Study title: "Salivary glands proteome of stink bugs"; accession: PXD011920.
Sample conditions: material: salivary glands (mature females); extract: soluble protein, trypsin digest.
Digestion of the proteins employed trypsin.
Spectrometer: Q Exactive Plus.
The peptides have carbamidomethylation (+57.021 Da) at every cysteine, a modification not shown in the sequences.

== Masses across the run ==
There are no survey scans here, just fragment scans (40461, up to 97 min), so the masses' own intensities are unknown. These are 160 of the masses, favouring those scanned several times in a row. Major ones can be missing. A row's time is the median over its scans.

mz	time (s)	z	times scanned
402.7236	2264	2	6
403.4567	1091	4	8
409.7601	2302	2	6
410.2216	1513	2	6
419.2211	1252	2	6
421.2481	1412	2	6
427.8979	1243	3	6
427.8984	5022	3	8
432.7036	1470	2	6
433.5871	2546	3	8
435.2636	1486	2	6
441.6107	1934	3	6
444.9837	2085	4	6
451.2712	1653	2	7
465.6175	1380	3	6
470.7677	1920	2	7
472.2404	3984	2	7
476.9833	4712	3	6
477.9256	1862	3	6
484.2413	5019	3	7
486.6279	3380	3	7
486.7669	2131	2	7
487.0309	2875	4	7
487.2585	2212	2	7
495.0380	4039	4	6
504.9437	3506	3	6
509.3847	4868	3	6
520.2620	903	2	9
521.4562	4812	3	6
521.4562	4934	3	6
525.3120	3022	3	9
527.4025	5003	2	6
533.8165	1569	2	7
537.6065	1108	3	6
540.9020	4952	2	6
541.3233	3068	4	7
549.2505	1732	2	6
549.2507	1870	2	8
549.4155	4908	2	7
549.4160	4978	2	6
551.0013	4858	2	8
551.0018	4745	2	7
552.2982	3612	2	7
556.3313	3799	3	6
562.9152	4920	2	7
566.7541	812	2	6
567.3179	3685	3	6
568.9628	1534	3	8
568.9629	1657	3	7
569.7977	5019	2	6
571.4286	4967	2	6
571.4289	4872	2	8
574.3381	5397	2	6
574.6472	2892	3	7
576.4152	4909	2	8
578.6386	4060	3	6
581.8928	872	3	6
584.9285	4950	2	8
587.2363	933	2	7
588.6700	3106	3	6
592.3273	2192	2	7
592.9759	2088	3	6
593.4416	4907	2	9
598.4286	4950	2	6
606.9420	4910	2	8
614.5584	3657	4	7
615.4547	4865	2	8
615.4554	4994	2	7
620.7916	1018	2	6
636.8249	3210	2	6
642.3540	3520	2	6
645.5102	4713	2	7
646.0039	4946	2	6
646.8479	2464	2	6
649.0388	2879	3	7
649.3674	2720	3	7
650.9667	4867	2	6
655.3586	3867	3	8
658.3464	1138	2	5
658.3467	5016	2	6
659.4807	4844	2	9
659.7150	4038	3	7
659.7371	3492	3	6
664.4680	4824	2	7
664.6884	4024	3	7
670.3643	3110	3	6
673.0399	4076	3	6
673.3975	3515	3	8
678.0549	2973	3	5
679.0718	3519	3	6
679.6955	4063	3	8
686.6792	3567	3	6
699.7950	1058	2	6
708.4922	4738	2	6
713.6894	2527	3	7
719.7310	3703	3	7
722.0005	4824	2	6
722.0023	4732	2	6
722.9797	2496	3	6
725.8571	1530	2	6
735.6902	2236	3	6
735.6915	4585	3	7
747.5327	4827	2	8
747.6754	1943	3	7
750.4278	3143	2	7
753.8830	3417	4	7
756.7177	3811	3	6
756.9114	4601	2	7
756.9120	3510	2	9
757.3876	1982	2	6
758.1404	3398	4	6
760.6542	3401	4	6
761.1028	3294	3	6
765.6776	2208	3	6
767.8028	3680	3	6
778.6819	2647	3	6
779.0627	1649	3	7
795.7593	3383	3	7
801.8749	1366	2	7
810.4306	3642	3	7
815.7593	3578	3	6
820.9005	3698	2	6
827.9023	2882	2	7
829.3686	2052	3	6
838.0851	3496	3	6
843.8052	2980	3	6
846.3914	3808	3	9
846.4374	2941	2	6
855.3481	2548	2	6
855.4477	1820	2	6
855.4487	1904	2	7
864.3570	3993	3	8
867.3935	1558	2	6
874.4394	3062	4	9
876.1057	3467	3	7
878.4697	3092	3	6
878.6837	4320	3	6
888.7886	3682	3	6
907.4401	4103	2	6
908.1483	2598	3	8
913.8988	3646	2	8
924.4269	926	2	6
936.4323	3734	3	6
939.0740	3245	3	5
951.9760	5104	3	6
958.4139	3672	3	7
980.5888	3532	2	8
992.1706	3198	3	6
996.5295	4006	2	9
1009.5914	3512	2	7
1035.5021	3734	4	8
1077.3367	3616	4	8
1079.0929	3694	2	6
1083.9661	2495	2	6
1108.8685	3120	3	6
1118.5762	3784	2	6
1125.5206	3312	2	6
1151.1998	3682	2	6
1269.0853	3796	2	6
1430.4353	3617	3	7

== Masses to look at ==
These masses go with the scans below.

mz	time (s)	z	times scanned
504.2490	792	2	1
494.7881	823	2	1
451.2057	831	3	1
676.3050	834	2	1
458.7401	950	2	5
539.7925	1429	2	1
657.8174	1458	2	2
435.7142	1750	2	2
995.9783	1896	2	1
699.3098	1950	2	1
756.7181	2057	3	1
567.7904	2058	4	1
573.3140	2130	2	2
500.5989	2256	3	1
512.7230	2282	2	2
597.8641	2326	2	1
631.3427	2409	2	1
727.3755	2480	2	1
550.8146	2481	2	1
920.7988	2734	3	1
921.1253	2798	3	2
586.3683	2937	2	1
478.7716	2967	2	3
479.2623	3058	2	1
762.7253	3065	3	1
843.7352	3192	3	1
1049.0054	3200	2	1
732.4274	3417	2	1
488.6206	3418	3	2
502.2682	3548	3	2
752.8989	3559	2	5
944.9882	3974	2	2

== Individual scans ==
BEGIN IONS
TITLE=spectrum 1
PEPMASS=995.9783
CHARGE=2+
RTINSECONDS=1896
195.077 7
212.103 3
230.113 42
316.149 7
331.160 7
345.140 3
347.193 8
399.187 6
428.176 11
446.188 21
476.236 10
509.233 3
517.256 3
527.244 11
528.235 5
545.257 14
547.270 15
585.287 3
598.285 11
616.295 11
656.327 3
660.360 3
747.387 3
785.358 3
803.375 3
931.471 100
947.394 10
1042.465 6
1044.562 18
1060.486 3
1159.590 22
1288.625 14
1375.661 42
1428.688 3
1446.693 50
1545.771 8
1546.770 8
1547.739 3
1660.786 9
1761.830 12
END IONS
Proposed peptide: TQTDVASEDIPSSLAEAEK, confident, 99%
Marked peaks: y3 = 347.19, y4 = 476.24, y5 = 547.27, y6 = 660.36, y7 = 747.39, y9 = 931.47, y10 = 1044.56, y11 = 1159.59, y12 = 1288.63, y13 = 1375.66, y14 = 1446.69, y15 = 1545.77, y16 = 1660.79, y17 = 1761.83, b2 = 230.11, b3 = 331.16, b4 = 446.19, b5 = 545.26, b6 = 616.30, b9 = 947.39, b10 = 1060.49, y14-H2O = 1428.69, b2-H2O = 212.10, b4-H2O = 428.18, b5-H2O = 527.24, b5-NH3 = 528.24, b6-H2O = 598.29, b10-H2O = 1042.47, int(TDV) = 316.15, int(QTD) = 345.14, int(PSSLAE) = 585.29, y15+i = 1546.77

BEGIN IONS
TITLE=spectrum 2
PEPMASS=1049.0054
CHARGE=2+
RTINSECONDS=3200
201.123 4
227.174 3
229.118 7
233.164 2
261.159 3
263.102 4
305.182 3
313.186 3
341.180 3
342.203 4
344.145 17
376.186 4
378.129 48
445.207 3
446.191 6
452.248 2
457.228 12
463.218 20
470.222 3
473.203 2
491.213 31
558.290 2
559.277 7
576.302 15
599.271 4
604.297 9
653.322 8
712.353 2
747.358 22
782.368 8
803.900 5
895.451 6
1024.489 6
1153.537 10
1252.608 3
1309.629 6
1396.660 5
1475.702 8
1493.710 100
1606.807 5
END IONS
Proposed peptide: unidentified

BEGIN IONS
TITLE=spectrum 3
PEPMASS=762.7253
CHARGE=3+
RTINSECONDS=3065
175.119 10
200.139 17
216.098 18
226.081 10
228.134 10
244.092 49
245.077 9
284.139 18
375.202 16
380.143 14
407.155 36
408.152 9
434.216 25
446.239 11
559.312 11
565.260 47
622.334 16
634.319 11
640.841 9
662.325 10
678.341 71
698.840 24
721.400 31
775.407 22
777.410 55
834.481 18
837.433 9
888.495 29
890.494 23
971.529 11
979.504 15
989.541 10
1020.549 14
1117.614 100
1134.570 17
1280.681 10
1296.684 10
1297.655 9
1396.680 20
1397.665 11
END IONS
Proposed peptide: IPIHNEAITYDELVLMMQR, confident, 99%
Marked peaks: y1 = 175.12, y3 = 434.22, y4 = 565.26, y5 = 678.34, y6 = 777.41, y7 = 890.49, y9 = 1134.57, b7 = 775.41, b8 = 888.50, b9 = 989.54, b11²⁺ = 634.32, b12 = 1396.68, b12²⁺ = 698.84, b9-H2O = 971.53, int(NE-CO) = 216.10, int(NE-H2O) = 226.08, int(NE) = 244.09, int(DE) = 245.08, int(TYD) = 380.14, int(PIHNEA) = 662.33
Likely also present: NLFAVAAVTDVEFK [z=2] - b2 = 228.13, b3 = 375.20, b4 = 446.24, y7 = 837.43, y9 = 979.50, y12 = 1296.68

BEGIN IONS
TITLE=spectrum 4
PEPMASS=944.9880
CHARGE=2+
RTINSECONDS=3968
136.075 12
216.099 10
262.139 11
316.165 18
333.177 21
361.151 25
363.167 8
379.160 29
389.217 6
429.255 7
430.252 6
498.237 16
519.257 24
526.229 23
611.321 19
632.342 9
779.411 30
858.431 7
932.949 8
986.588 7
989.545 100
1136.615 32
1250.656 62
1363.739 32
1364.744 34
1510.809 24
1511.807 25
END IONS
Proposed peptide: YSQFINFPIFLWADK, confident, 99%
Marked peaks: y2 = 262.14, y3 = 333.18, y4 = 519.26, y5 = 632.34, y6 = 779.41, y8 = 989.55, y9 = 1136.62, y10 = 1250.66, y11 = 1363.74, y12 = 1510.81, b3 = 379.16, b4 = 526.23, b3-H2O = 361.15, a4 = 498.24, int(SQ) = 216.10, int(SQF) = 363.17, int(QFI) = 389.22, immonium Y = 136.08, y11+i = 1364.74, y12+i = 1511.81

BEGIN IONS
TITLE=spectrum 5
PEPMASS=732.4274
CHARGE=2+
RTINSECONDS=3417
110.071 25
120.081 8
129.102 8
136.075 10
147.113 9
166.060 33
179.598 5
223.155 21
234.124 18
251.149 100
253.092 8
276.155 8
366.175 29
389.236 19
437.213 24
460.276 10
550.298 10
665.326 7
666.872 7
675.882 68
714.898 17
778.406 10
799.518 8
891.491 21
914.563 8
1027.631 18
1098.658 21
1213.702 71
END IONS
Proposed peptide: LHDALDILLALEK, confident, 99%
Marked peaks: y1 = 147.11, y2 = 276.16, y3 = 389.24, y4 = 460.28, y7 = 799.52, y8 = 914.56, y9 = 1027.63, y10 = 1098.66, y11 = 1213.70, y12²⁺ = 675.88, b2 = 251.15, b3 = 366.18, b4 = 437.21, b5 = 550.30, b6 = 665.33, b7 = 778.41, b8 = 891.49, y1-H2O = 129.10, y12-H2O²⁺ = 666.87, a2 = 223.16, int(HD) = 253.09, immonium H = 110.07

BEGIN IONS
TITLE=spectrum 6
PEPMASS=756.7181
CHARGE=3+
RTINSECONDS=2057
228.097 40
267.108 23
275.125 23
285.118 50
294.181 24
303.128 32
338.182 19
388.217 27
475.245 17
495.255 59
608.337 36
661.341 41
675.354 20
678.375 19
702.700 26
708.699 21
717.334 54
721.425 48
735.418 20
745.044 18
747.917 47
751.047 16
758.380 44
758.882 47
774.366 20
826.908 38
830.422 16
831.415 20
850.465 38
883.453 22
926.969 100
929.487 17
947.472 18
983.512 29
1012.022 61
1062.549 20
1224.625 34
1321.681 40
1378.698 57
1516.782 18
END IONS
Proposed peptide: GSTGISIHHGPPNYELISNFK, confident, 99%
Marked peaks: y2 = 294.18, y4 = 495.26, y5 = 608.34, y6 = 721.43, y7 = 850.47, y10 = 1224.63, y11 = 1321.68, y11²⁺ = 661.34, y12 = 1378.70, y13²⁺ = 758.38, y14²⁺ = 826.91, y15²⁺ = 883.45, y16²⁺ = 926.97, y17²⁺ = 983.51, y18²⁺ = 1012.02, y19²⁺ = 1062.55, y19³⁺ = 708.70, b4 = 303.13, b10 = 947.47, b15²⁺ = 774.37, b3-H2O = 228.10, b4-H2O = 285.12, parent-NH3³⁺ = 751.05, int(HH) = 275.13, int(SIH) = 338.18, y13²⁺+i = 758.88

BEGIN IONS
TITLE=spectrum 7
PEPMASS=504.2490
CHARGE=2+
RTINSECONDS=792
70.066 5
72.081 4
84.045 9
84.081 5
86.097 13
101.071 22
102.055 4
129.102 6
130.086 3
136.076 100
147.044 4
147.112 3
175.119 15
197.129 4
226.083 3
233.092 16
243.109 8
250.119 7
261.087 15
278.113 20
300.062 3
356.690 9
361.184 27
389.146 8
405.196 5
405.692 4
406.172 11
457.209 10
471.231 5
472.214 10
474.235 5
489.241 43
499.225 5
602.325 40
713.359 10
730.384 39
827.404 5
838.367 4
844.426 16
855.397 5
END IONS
Proposed peptide: YNQLQGER, confident, 99%
Marked peaks: y1 = 175.12, y3 = 361.18, y4 = 489.24, y5 = 602.33, y6 = 730.38, y7 = 844.43, b2 = 278.11, b3 = 406.17, y4-H2O = 471.23, y4-NH3 = 472.21, y6-NH3 = 713.36, y6-H2O²⁺ = 356.69, y7-NH3 = 827.40, b2-NH3 = 261.09, b3-NH3 = 389.15, a2 = 250.12, int(NQ) = 243.11, immonium E-H2O = 84.05, immonium L/I = 86.10, immonium Q = 101.07, immonium E = 102.06, immonium Y = 136.08

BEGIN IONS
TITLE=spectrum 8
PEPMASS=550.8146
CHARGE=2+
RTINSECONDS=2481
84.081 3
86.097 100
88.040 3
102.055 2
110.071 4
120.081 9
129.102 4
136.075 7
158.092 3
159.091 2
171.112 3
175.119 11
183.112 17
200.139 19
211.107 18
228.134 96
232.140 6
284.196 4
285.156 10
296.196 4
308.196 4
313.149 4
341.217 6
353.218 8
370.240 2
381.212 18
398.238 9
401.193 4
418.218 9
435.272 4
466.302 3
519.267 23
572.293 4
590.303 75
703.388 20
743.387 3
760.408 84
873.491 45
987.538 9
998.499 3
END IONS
Proposed peptide: LNLGIATWGR, confident, 99%
Marked peaks: y1 = 175.12, y2 = 232.14, y3 = 418.22, y4 = 519.27, y5 = 590.30, y6 = 703.39, y7 = 760.41, y8 = 873.49, y9 = 987.54, b2 = 228.13, b3 = 341.22, b4 = 398.24, y1-NH3 = 158.09, y3-NH3 = 401.19, y5-H2O = 572.29, y7-NH3 = 743.39, b2-NH3 = 211.11, b4-NH3 = 381.21, a2 = 200.14, int(LG) = 171.11, int(LGI) = 284.20, int(NLG) = 285.16, immonium L/I = 86.10, immonium W = 159.09

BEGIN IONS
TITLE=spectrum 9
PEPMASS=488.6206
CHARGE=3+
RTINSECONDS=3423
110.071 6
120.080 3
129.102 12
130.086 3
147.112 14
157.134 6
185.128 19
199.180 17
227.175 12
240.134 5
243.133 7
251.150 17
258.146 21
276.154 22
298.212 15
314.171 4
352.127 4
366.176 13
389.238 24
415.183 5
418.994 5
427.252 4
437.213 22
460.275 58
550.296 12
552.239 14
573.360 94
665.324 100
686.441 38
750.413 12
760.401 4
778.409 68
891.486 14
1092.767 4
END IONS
Same neutral mass as scan 5, in a different charge state and at about the same time. Shared peaks include that scan's b5, b6, b7, b8, y1, y2, y3 and y4.
Proposed peptide: LHDALDILLALEK, confident, 99%
Marked peaks: y1 = 147.11, y2 = 276.15, y3 = 389.24, y4 = 460.28, y5 = 573.36, y6 = 686.44, b2 = 251.15, b3 = 366.18, b4 = 437.21, b5 = 550.30, b6 = 665.32, b7 = 778.41, b8 = 891.49, y1-H2O = 129.10, y1-NH3 = 130.09, y2-H2O = 258.15, b7-H2O = 760.40, a7 = 750.41, int(AL-CO) = 157.13, int(AL) = 185.13, int(IL-CO) = 199.18, int(IL) = 227.18, int(LE) = 243.13, int(LLA) = 298.21, int(ALE) = 314.17, int(DALD) = 415.18, int(LALE) = 427.25, immonium H = 110.07

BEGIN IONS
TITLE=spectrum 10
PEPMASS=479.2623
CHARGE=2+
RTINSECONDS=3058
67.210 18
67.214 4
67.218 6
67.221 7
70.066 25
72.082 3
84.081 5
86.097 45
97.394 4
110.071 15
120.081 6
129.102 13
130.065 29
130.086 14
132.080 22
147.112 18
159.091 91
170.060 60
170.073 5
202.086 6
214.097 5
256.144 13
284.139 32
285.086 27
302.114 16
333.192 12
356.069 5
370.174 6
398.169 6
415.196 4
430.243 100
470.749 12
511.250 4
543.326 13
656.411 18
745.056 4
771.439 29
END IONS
Proposed peptide: WN(+0.98)LLPWK, confident, 99%
Marked peaks: y1 = 147.11, y2 = 333.19, y3 = 430.24, y4 = 543.33, y5 = 656.41, y6 = 771.44, b2 = 302.11, b3 = 415.20, y1-H2O = 129.10, y1-NH3 = 130.09, b2-NH3 = 285.09, b3-NH3 = 398.17, b4-NH3 = 511.25, parent-NH3²⁺ = 470.75, int(PW-CO) = 256.14, int(PW) = 284.14, immonium P = 70.07, immonium K-NH3 = 84.08, immonium L/I = 86.10, immonium W = 159.09

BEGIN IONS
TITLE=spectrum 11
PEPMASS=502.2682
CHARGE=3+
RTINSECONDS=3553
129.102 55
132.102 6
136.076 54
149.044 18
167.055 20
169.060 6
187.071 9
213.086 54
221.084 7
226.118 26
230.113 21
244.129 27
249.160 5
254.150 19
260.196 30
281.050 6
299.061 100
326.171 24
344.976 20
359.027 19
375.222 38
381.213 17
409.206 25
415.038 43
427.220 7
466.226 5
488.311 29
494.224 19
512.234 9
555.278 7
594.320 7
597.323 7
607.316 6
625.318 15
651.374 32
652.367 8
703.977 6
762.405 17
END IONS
Proposed peptide: EGLPDLTQYLDKL, confident, 99%
Marked peaks: y1 = 132.10, y2 = 260.20, y3 = 375.22, y4 = 488.31, y5 = 651.37, b2 = 187.07, b5 = 512.23, b6 = 625.32, y6-NH3 = 762.41, y6-H2O²⁺ = 381.21, y10-H2O²⁺ = 594.32, b2-H2O = 169.06, b5-H2O = 494.22, b6-H2O = 607.32, a6 = 597.32, int(LPD) = 326.17, int(PDLT) = 427.22, int(PDLTQ) = 555.28, immonium Y = 136.08

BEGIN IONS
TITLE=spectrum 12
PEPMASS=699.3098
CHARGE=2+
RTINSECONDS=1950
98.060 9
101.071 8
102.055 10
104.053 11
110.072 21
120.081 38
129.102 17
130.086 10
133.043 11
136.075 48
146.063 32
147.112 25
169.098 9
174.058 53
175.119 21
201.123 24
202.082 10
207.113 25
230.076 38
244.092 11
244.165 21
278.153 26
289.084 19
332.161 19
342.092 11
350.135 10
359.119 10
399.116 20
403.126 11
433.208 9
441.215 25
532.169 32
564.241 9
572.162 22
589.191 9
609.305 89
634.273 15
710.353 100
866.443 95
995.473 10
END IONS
Proposed peptide: (+42.01)-MDNEGVTPAYMK, confident, 99%
Marked peaks: y1 = 147.11, y2 = 278.15, y3 = 441.22, y5 = 609.31, y6 = 710.35, y8 = 866.44, b1 = 174.06, b2 = 289.08, b3 = 403.13, b4 = 532.17, b5 = 589.19, y1-H2O = 129.10, y1-NH3 = 130.09, b5-NH3 = 572.16, a1 = 146.06, int(PA) = 169.10, int(VT) = 201.12, int(DN-CO) = 202.08, int(DN) = 230.08, int(NE) = 244.09, int(PAY) = 332.16, int(DNE) = 359.12, int(TPAY) = 433.21, immonium E = 102.06, immonium M = 104.05, immonium Y = 136.08

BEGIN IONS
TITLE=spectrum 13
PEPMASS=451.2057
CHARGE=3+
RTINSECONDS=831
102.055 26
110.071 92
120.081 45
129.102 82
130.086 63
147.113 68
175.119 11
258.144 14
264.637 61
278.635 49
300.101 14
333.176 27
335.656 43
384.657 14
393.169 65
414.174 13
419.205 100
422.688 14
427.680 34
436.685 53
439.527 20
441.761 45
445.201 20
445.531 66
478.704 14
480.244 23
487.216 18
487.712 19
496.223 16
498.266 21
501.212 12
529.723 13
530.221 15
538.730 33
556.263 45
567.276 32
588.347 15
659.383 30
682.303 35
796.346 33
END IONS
Proposed peptide: RFDHNDSFGEK, confident, 99%
Marked peaks: y1 = 147.11, y3 = 333.18, y4 = 480.24, y5 = 567.28, y6 = 682.30, y7 = 796.35, b3 = 419.21, b4 = 556.26, b4²⁺ = 278.64, b5²⁺ = 335.66, b6²⁺ = 393.17, b7²⁺ = 436.69, b9²⁺ = 538.73, y1-H2O = 129.10, y1-NH3 = 130.09, y2-H2O = 258.14, b6-NH3²⁺ = 384.66, b7-H2O²⁺ = 427.68, b8-H2O²⁺ = 501.21, b9-H2O²⁺ = 529.72, b9-NH3²⁺ = 530.22, parent-H2O³⁺ = 445.20, parent-NH3³⁺ = 445.53, immonium E = 102.06, immonium H = 110.07, immonium F = 120.08

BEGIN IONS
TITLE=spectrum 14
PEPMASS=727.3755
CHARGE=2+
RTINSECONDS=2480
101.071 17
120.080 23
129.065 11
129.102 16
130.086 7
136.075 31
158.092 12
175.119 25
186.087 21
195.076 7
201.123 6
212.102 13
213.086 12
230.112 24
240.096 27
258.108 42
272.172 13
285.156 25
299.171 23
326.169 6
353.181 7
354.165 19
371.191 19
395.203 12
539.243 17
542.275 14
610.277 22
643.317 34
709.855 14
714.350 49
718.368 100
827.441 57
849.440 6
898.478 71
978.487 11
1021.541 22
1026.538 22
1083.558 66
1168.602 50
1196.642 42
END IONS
Proposed peptide: QELGQALATFGYR, confident, 99%
Marked peaks: y1 = 175.12, y3 = 395.20, y4 = 542.28, y5 = 643.32, y6 = 714.35, y7 = 827.44, y8 = 898.48, y9 = 1026.54, y10 = 1083.56, y11 = 1196.64, b2 = 258.11, b3 = 371.19, y1-NH3 = 158.09, b2-H2O = 240.10, b3-H2O = 353.18, b3-NH3 = 354.17, b5-NH3 = 539.24, b6-NH3 = 610.28, a1 = 101.07, a2 = 230.11, parent-H2O²⁺ = 718.37, int(GQ) = 186.09, int(LGQ) = 299.17, immonium F = 120.08, immonium Y = 136.08

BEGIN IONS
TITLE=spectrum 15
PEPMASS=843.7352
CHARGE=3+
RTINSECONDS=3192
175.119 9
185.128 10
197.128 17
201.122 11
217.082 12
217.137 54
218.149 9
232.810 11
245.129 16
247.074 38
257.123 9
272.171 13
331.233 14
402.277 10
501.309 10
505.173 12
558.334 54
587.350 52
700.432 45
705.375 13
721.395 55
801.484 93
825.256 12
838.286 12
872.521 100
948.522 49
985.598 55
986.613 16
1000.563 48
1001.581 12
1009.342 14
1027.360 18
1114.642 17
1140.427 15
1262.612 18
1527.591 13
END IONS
Proposed peptide: MDMN(+0.98)GSGMTTISTSELATLNAALAK, probable, 90%
Marked peaks: y2 = 218.15, y3 = 331.23, y6 = 587.35, y7 = 700.43, y8 = 801.48, y9 = 872.52, y10 = 985.60, y11 = 1114.64, b2 = 247.07, b8 = 825.26, b10 = 1027.36, b11 = 1140.43, y2-NH3 = 201.12, b10-H2O = 1009.34, int(LA) = 185.13, int(SE) = 217.08, int(NAA) = 257.12

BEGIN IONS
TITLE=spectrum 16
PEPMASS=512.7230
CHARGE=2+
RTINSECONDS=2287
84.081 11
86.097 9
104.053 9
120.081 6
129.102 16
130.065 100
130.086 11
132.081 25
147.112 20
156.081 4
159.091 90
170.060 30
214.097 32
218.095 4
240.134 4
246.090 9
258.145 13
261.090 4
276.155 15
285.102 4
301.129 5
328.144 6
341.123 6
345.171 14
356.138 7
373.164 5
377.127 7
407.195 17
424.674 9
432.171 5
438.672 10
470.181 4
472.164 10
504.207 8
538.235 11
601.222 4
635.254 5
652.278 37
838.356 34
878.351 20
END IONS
Proposed peptide: WWNMMEK, confident, 99%
Marked peaks: y1 = 147.11, y2 = 276.16, y3 = 407.20, y4 = 538.24, y5 = 652.28, y6 = 838.36, b2 = 373.16, y1-H2O = 129.10, y1-NH3 = 130.09, y2-H2O = 258.15, y5-NH3 = 635.25, b3-NH3 = 470.18, b4-NH3 = 601.22, a2 = 345.17, parent-NH3²⁺ = 504.21, int(NM-CO) = 218.10, int(NM) = 246.09, int(ME) = 261.09, int(WN) = 301.13, int(NMM) = 377.13, int(WNM) = 432.17, immonium K-NH3 = 84.08, immonium M = 104.05, immonium W = 159.09

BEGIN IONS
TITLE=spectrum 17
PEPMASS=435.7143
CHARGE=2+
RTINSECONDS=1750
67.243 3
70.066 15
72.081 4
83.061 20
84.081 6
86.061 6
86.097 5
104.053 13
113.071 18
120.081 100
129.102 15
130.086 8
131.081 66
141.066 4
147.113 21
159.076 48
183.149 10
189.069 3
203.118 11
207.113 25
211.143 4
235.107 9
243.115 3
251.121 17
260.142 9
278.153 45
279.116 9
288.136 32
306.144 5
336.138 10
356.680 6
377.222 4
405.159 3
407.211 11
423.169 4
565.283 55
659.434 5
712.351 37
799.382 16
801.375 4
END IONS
Proposed peptide: ASFMGVMK, confident, 99%
Marked peaks: y1 = 147.11, y2 = 278.15, y3 = 377.22, y5 = 565.28, y6 = 712.35, y6²⁺ = 356.68, y7 = 799.38, b2 = 159.08, b3 = 306.14, y1-H2O = 129.10, y1-NH3 = 130.09, y2-H2O = 260.14, b2-H2O = 141.07, b3-H2O = 288.14, a2 = 131.08, int(MG) = 189.07, int(SF-CO) = 207.11, int(SF) = 235.11, int(FM-CO) = 251.12, int(FM) = 279.12, int(FMG) = 336.14, int(SFMG) = 423.17, immonium V = 72.08, immonium K-NH3 = 84.08, immonium M = 104.05, immonium F = 120.08

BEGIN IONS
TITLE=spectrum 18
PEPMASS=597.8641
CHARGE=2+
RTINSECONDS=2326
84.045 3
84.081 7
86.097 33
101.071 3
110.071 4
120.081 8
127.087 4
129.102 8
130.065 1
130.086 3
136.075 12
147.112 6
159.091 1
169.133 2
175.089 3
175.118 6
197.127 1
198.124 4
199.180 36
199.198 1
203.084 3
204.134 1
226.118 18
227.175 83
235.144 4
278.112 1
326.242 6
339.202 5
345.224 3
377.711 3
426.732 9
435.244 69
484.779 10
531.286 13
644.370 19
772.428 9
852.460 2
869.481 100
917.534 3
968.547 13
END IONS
Proposed peptide: LLVPQLGEAVR, confident, 99%
Marked peaks: y1 = 175.12, y3 = 345.22, y5 = 531.29, y6 = 644.37, y7 = 772.43, y8 = 869.48, y8²⁺ = 435.24, y9 = 968.55, y9²⁺ = 484.78, b2 = 227.18, b3 = 326.24, y7-H2O²⁺ = 377.71, y8-NH3 = 852.46, y8-NH3²⁺ = 426.73, a2 = 199.18, int(VP-CO) = 169.13, int(VP) = 197.13, int(PQ-CO) = 198.12, int(PQ) = 226.12, int(PQL) = 339.20, immonium E-H2O = 84.05, immonium L/I = 86.10, immonium Q = 101.07

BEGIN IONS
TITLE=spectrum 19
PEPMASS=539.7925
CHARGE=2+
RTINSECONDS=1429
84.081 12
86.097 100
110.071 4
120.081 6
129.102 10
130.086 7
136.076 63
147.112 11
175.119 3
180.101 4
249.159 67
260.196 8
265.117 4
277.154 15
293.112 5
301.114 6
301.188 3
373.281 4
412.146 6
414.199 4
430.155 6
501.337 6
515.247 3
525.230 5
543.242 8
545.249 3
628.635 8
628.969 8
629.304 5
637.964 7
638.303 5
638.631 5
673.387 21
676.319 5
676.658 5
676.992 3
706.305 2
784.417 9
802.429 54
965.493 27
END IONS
Proposed peptide: IYEGDQIIK, confident, 99%
Marked peaks: y1 = 147.11, y2 = 260.20, y3 = 373.28, y4 = 501.34, y6 = 673.39, y7 = 802.43, y8 = 965.49, b2 = 277.15, b6 = 706.31, y1-H2O = 129.10, y1-NH3 = 130.09, y7-H2O = 784.42, a2 = 249.16, int(YE-CO) = 265.12, int(YE) = 293.11, int(GDQ) = 301.11, int(GDQI) = 414.20, int(EGDQ) = 430.16, immonium K-NH3 = 84.08, immonium L/I = 86.10, immonium Y = 136.08

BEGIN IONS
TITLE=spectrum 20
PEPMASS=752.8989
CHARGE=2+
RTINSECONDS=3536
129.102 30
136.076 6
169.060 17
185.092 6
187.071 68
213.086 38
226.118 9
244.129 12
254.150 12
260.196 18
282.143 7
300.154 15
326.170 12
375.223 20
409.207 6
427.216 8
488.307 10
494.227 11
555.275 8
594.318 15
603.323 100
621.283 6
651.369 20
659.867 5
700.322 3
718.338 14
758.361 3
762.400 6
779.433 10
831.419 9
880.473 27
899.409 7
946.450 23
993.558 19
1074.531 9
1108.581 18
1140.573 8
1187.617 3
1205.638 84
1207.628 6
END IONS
Same neutral mass as scan 11, at another charge and at about the same time. Recurring here: that scan's b2, y2, y3, y4 and y5.
Proposed peptide: EGLPDLTQYLDKL, confident, 99%
Marked peaks: y2 = 260.20, y3 = 375.22, y4 = 488.31, y5 = 651.37, y6 = 779.43, y7 = 880.47, y8 = 993.56, y9 = 1108.58, y10 = 1205.64, y10²⁺ = 603.32, y11²⁺ = 659.87, b2 = 187.07, b3 = 300.15, y6-NH3 = 762.40, y10-H2O = 1187.62, y10-H2O²⁺ = 594.32, b2-H2O = 169.06, b3-H2O = 282.14, b5-H2O = 494.23, int(PD-CO) = 185.09, int(PD) = 213.09, int(DK) = 244.13, int(LPD) = 326.17, int(PDLT) = 427.22, int(PDLTQ) = 555.28, int(PDLTQY) = 718.34, immonium Y = 136.08

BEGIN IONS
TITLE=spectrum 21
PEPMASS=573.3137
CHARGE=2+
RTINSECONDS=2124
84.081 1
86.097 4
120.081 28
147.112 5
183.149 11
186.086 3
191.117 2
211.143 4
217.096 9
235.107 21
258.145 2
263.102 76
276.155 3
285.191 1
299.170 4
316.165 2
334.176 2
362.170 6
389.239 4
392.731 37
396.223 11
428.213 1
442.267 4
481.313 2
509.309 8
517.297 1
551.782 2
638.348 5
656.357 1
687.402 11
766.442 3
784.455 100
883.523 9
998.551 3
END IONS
Proposed peptide: FDVPIGQIEK, confident, 99%
Marked peaks: y1 = 147.11, y2 = 276.16, y3 = 389.24, y4 = 517.30, y6 = 687.40, y7 = 784.46, y7²⁺ = 392.73, y8 = 883.52, y8²⁺ = 442.27, y9 = 998.55, b2 = 263.10, b3 = 362.17, y2-H2O = 258.15, y7-H2O = 766.44, a2 = 235.11, a3 = 334.18, int(PI-CO) = 183.15, int(GQ) = 186.09, int(PI) = 211.14, int(IGQ) = 299.17, int(PIGQ) = 396.22, int(GQIE) = 428.21, int(PIGQI) = 509.31, int(PIGQIE) = 638.35, immonium K-NH3 = 84.08, immonium L/I = 86.10, immonium F = 120.08

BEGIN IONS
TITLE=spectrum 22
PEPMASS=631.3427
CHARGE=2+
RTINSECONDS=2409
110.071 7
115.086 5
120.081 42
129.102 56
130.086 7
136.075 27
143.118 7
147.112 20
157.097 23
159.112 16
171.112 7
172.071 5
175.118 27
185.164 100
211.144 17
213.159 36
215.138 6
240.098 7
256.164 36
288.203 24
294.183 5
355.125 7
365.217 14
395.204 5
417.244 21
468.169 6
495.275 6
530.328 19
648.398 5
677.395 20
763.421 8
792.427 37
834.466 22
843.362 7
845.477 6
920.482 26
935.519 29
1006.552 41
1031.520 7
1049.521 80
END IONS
Proposed peptide: VIEQDFLEIR, confident, 99%
Marked peaks: y1 = 175.12, y2 = 288.20, y3 = 417.24, y4 = 530.33, y5 = 677.40, y6 = 792.43, y7 = 920.48, y8 = 1049.52, b2 = 213.16, y8-H2O = 1031.52, a2 = 185.16, immonium F = 120.08
Likely also present: GVVATADLAVAFK [z=2] - y1 = 147.11, b2 = 157.10, b3 = 256.16, y2 = 294.18, y3 = 365.22, y8 = 834.47, y9 = 935.52, y10 = 1006.55

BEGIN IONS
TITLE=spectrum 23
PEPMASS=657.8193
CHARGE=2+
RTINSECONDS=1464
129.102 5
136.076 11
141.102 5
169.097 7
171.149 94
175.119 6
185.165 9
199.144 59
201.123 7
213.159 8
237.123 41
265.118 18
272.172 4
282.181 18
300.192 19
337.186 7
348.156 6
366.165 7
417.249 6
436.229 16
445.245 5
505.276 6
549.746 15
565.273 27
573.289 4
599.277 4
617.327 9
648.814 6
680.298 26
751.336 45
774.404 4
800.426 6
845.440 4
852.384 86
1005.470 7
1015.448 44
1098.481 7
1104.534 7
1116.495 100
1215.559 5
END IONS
Proposed peptide: VVTYTADEGGFR, confident, 99%
Marked peaks: y1 = 175.12, y4 = 436.23, y5 = 565.27, y6 = 680.30, y7 = 751.34, y8 = 852.38, y9 = 1015.45, y10 = 1116.50, y11 = 1215.56, b2 = 199.14, b3 = 300.19, y10-H2O = 1098.48, y10-H2O²⁺ = 549.75, y11-H2O²⁺ = 599.28, b3-H2O = 282.18, b4-H2O = 445.25, b6-H2O = 617.33, a2 = 171.15, parent-H2O²⁺ = 648.81, int(VT) = 201.12, int(TY-CO) = 237.12, int(TY) = 265.12, int(TYT-H2O) = 348.16, int(TYT) = 366.17, immonium Y = 136.08

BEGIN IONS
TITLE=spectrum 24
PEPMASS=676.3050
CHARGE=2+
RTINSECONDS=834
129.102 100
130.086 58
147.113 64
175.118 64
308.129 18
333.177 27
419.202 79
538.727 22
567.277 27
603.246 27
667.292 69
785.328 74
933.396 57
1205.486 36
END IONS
The same neutral mass as scan 13, in a different charge state and at about the same time. The peaks in common include scan 13's b3, b9²⁺, y1, y3 and y5.
Proposed peptide: RFDHNDSFGEK, confident, 99%
Marked peaks: y1 = 147.11, y3 = 333.18, y5 = 567.28, y8 = 933.40, b3 = 419.20, b6 = 785.33, b9²⁺ = 538.73, b10 = 1205.49, b10²⁺ = 603.25, y1-H2O = 129.10, y1-NH3 = 130.09, parent-H2O²⁺ = 667.29

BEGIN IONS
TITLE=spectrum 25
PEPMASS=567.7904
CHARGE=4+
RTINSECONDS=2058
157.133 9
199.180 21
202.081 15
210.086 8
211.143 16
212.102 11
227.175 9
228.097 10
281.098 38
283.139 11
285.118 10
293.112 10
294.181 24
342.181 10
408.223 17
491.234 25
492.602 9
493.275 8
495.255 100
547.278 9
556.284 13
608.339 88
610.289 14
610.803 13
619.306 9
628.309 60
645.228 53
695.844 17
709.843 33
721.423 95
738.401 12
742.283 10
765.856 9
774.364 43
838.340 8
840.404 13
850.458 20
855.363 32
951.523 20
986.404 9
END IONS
The same neutral mass as scan 6, at another charge and at about the same time. The peaks in common include scan 6's b15²⁺, y2, y4, y5, y6 and y7.
Proposed peptide: GSTGISIHHGPPNYELISNFK, probable, 90%
Marked peaks: y2 = 294.18, y3 = 408.22, y4 = 495.26, y5 = 608.34, y6 = 721.42, y7 = 850.46, b13²⁺ = 628.31, b14²⁺ = 709.84, b15²⁺ = 774.36, b3-H2O = 228.10, b4-H2O = 285.12, b13-H2O²⁺ = 619.31, b15-NH3²⁺ = 765.86, int(LI-CO) = 199.18, int(SN) = 202.08, int(PN) = 212.10, int(LI) = 227.18, int(YE) = 293.11

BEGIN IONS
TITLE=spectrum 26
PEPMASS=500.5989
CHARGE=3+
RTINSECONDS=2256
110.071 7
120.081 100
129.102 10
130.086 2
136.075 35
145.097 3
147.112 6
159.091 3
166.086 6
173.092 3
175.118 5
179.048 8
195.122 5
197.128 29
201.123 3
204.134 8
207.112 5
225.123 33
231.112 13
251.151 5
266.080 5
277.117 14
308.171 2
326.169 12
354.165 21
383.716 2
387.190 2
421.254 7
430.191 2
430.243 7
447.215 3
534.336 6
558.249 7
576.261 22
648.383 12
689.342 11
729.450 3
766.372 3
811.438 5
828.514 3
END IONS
Proposed peptide: LHGLLNYLEQDGK, confident, 99%
Marked peaks: y1 = 147.11, y2 = 204.13, y4 = 447.22, y5 = 576.26, y6 = 689.34, b2 = 251.15, b3 = 308.17, b4 = 421.25, b5 = 534.34, b6 = 648.38, b7 = 811.44, y1-H2O = 129.10, y1-NH3 = 130.09, y4-NH3 = 430.19, y5-H2O = 558.25, immonium H = 110.07, immonium Y = 136.08

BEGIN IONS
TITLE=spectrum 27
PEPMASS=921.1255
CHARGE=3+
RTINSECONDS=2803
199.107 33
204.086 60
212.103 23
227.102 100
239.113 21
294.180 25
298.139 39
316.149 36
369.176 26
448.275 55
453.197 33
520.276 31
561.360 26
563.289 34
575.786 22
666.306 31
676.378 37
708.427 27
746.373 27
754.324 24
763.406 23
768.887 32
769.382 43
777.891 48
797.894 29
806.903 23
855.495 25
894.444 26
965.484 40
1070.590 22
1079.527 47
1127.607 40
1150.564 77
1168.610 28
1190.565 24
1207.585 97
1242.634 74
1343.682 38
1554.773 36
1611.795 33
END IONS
Proposed peptide: HTGPGILSMANAGPNTN(+0.98)GSQFFITTVK, confident, 99%
Marked peaks: y4 = 448.28, y5 = 561.36, y6 = 708.43, y7 = 855.50, y9 = 1070.59, y10 = 1127.61, y11 = 1242.63, y12 = 1343.68, y14 = 1554.77, y14²⁺ = 777.89, y15 = 1611.80, b2 = 239.11, b6 = 563.29, b7 = 676.38, b8 = 763.41, b9 = 894.44, b10 = 965.48, b11 = 1079.53, b12 = 1150.56, b12²⁺ = 575.79, b13 = 1207.59, y14-H2O²⁺ = 768.89, y14-NH3²⁺ = 769.38, y15-NH3²⁺ = 797.89, b13-NH3 = 1190.57, int(PN) = 212.10

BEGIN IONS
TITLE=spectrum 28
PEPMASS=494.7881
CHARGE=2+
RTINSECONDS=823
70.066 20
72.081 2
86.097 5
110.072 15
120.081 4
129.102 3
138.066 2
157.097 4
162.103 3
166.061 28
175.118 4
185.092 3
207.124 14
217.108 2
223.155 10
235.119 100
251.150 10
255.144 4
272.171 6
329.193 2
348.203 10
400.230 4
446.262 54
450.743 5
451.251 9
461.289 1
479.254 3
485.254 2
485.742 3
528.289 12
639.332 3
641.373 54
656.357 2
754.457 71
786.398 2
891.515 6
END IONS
Proposed peptide: PHIIQQPR, confident, 99%
Marked peaks: y1 = 175.12, y2 = 272.17, y3 = 400.23, y4 = 528.29, y5 = 641.37, y6 = 754.46, y7 = 891.52, y7²⁺ = 446.26, b2 = 235.12, b3 = 348.20, b4 = 461.29, y2-NH3 = 255.14, b2-H2O = 217.11, a2 = 207.12, int(HI-CO) = 223.16, int(HI) = 251.15, immonium P = 70.07, immonium L/I = 86.10, immonium H = 110.07

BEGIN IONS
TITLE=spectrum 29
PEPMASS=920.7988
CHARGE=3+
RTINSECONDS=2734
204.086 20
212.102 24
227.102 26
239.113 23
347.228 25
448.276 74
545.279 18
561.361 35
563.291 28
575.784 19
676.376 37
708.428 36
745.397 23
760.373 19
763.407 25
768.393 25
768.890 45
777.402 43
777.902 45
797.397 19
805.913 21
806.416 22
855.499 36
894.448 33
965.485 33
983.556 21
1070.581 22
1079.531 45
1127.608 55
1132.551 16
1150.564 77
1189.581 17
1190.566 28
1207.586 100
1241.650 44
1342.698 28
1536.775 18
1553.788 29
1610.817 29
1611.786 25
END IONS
Compared with scan 27, this peptide measures about 0.98 Da lighter. Recurring here: scan 27's b12²⁺, b13, y4, y5, y6, y7, y9 and y10. Shifted by that mass, divided by the ion's charge: scan 27's y11 to 1241.65, y12 to 1342.70, y14 to 1553.79, y14²⁺ to 777.40, y15 to 1610.82.
Proposed peptide: HTGPGILSMANAGPNTNGSQFFITTVK, confident, 99%
Marked peaks: y3 = 347.23, y4 = 448.28, y5 = 561.36, y6 = 708.43, y7 = 855.50, y8 = 983.56, y9 = 1070.58, y10 = 1127.61, y11 = 1241.65, y12 = 1342.70, y14 = 1553.79, y14²⁺ = 777.40, y15 = 1610.82, y15²⁺ = 805.91, b2 = 239.11, b6 = 563.29, b7 = 676.38, b8 = 763.41, b9 = 894.45, b10 = 965.49, b11 = 1079.53, b12 = 1150.56, b12²⁺ = 575.78, b13 = 1207.59, b16²⁺ = 760.37, y14-NH3 = 1536.78, y14-H2O²⁺ = 768.39, y14-NH3²⁺ = 768.89, y15-NH3²⁺ = 797.40, b6-H2O = 545.28, b8-H2O = 745.40, b12-H2O = 1132.55, b13-H2O = 1189.58, b13-NH3 = 1190.57, int(PN) = 212.10, y14²⁺+i = 777.90, y15²⁺+i = 806.42

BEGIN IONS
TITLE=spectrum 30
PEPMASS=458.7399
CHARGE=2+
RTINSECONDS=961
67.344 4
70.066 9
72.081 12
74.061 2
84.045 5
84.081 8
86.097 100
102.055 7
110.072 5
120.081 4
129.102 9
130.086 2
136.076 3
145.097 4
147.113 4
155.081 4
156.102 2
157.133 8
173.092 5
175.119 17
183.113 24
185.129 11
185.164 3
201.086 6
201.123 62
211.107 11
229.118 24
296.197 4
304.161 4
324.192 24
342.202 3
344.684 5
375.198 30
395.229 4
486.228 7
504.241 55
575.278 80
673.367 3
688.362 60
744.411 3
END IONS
Proposed peptide: EVLAEAER, confident, 99%
Marked peaks: y1 = 175.12, y2 = 304.16, y3 = 375.20, y4 = 504.24, y5 = 575.28, y6 = 688.36, y6²⁺ = 344.68, b2 = 229.12, b3 = 342.20, y4-H2O = 486.23, b2-H2O = 211.11, b3-H2O = 324.19, b4-H2O = 395.23, a1 = 102.06, a2 = 201.12, int(LA-CO) = 157.13, int(AE-CO) = 173.09, int(LA) = 185.13, int(AE) = 201.09, immonium V = 72.08, immonium E-H2O = 84.05, immonium L/I = 86.10

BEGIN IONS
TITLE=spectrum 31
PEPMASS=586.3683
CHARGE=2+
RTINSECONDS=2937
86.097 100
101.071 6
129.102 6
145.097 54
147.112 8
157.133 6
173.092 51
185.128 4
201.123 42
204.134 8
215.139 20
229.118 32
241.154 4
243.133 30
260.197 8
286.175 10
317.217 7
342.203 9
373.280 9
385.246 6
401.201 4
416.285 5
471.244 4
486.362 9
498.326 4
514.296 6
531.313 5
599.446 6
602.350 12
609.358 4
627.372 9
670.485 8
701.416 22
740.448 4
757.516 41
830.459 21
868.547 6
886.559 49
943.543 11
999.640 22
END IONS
Proposed peptide: TAIESAILLLK, confident, 99%
Marked peaks: y1 = 147.11, y2 = 260.20, y3 = 373.28, y4 = 486.36, y5 = 599.45, y6 = 670.49, y7 = 757.52, y8 = 886.56, y9 = 999.64, b2 = 173.09, b3 = 286.18, y1-H2O = 129.10, y8-H2O = 868.55, a2 = 145.10, int(AI-CO) = 157.13, int(AI) = 185.13, int(IE-CO) = 215.14, int(IE) = 243.13, int(SAIL) = 385.25, int(AIES) = 401.20, immonium L/I = 86.10

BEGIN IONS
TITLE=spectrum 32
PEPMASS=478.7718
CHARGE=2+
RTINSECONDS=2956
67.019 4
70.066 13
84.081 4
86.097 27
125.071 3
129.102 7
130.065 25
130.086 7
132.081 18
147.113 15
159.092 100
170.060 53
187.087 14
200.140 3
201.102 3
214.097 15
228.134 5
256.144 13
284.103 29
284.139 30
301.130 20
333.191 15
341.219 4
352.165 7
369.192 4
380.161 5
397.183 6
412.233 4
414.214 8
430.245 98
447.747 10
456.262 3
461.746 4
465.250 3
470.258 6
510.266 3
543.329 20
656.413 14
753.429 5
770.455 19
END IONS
Relative to scan 10, this peptide measures about 0.98 Da lighter. Shared peaks include that scan's y1, y2, y3, y4 and y5. Moved by the same mass: that scan's b2 to 301.13, b3 to 414.21, y6 to 770.46.
Proposed peptide: WNLLPWK, confident, 99%
Marked peaks: y1 = 147.11, y2 = 333.19, y3 = 430.25, y4 = 543.33, y5 = 656.41, y6 = 770.46, b2 = 301.13, b3 = 414.21, y1-H2O = 129.10, y1-NH3 = 130.09, y3-H2O = 412.23, y6-NH3 = 753.43, b2-NH3 = 284.10, b3-NH3 = 397.18, b4-NH3 = 510.27, parent-NH3²⁺ = 470.26, int(NL-CO) = 200.14, int(NL) = 228.13, int(PW-CO) = 256.14, int(PW) = 284.14, int(NLL) = 341.22, immonium P = 70.07, immonium K-NH3 = 84.08, immonium L/I = 86.10, immonium W = 159.09

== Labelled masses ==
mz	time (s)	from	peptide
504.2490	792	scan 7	YNQLQGER
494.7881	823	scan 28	PHIIQQPR
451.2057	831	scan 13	RFDHNDSFGEK
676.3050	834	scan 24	RFDHNDSFGEK
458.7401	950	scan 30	EVLAEAER
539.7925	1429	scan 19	IYEGDQIIK
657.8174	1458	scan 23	VVTYTADEGGFR
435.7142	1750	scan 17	ASFMGVMK
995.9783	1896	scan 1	TQTDVASEDIPSSLAEAEK
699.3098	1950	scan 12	(+42.01)-MDNEGVTPAYMK
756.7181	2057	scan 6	GSTGISIHHGPPNYELISNFK
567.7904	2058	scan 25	GSTGISIHHGPPNYELISNFK
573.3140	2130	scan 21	FDVPIGQIEK
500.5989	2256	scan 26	LHGLLNYLEQDGK
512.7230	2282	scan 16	WWNMMEK
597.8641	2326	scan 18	LLVPQLGEAVR
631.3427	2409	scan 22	VIEQDFLEIR
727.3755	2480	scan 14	QELGQALATFGYR
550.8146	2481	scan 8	LNLGIATWGR
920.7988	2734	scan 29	HTGPGILSMANAGPNTNGSQFFITTVK
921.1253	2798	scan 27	HTGPGILSMANAGPNTN(+0.98)GSQFFITTVK
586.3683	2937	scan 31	TAIESAILLLK
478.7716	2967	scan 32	WNLLPWK
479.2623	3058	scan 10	WN(+0.98)LLPWK
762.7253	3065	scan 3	IPIHNEAITYDELVLMMQR
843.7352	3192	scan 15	MDMN(+0.98)GSGMTTISTSELATLNAALAK
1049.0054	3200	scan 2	unassigned
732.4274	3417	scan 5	LHDALDILLALEK
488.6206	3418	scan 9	LHDALDILLALEK
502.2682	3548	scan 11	EGLPDLTQYLDKL
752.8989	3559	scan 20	EGLPDLTQYLDKL
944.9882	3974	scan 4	YSQFINFPIFLWADK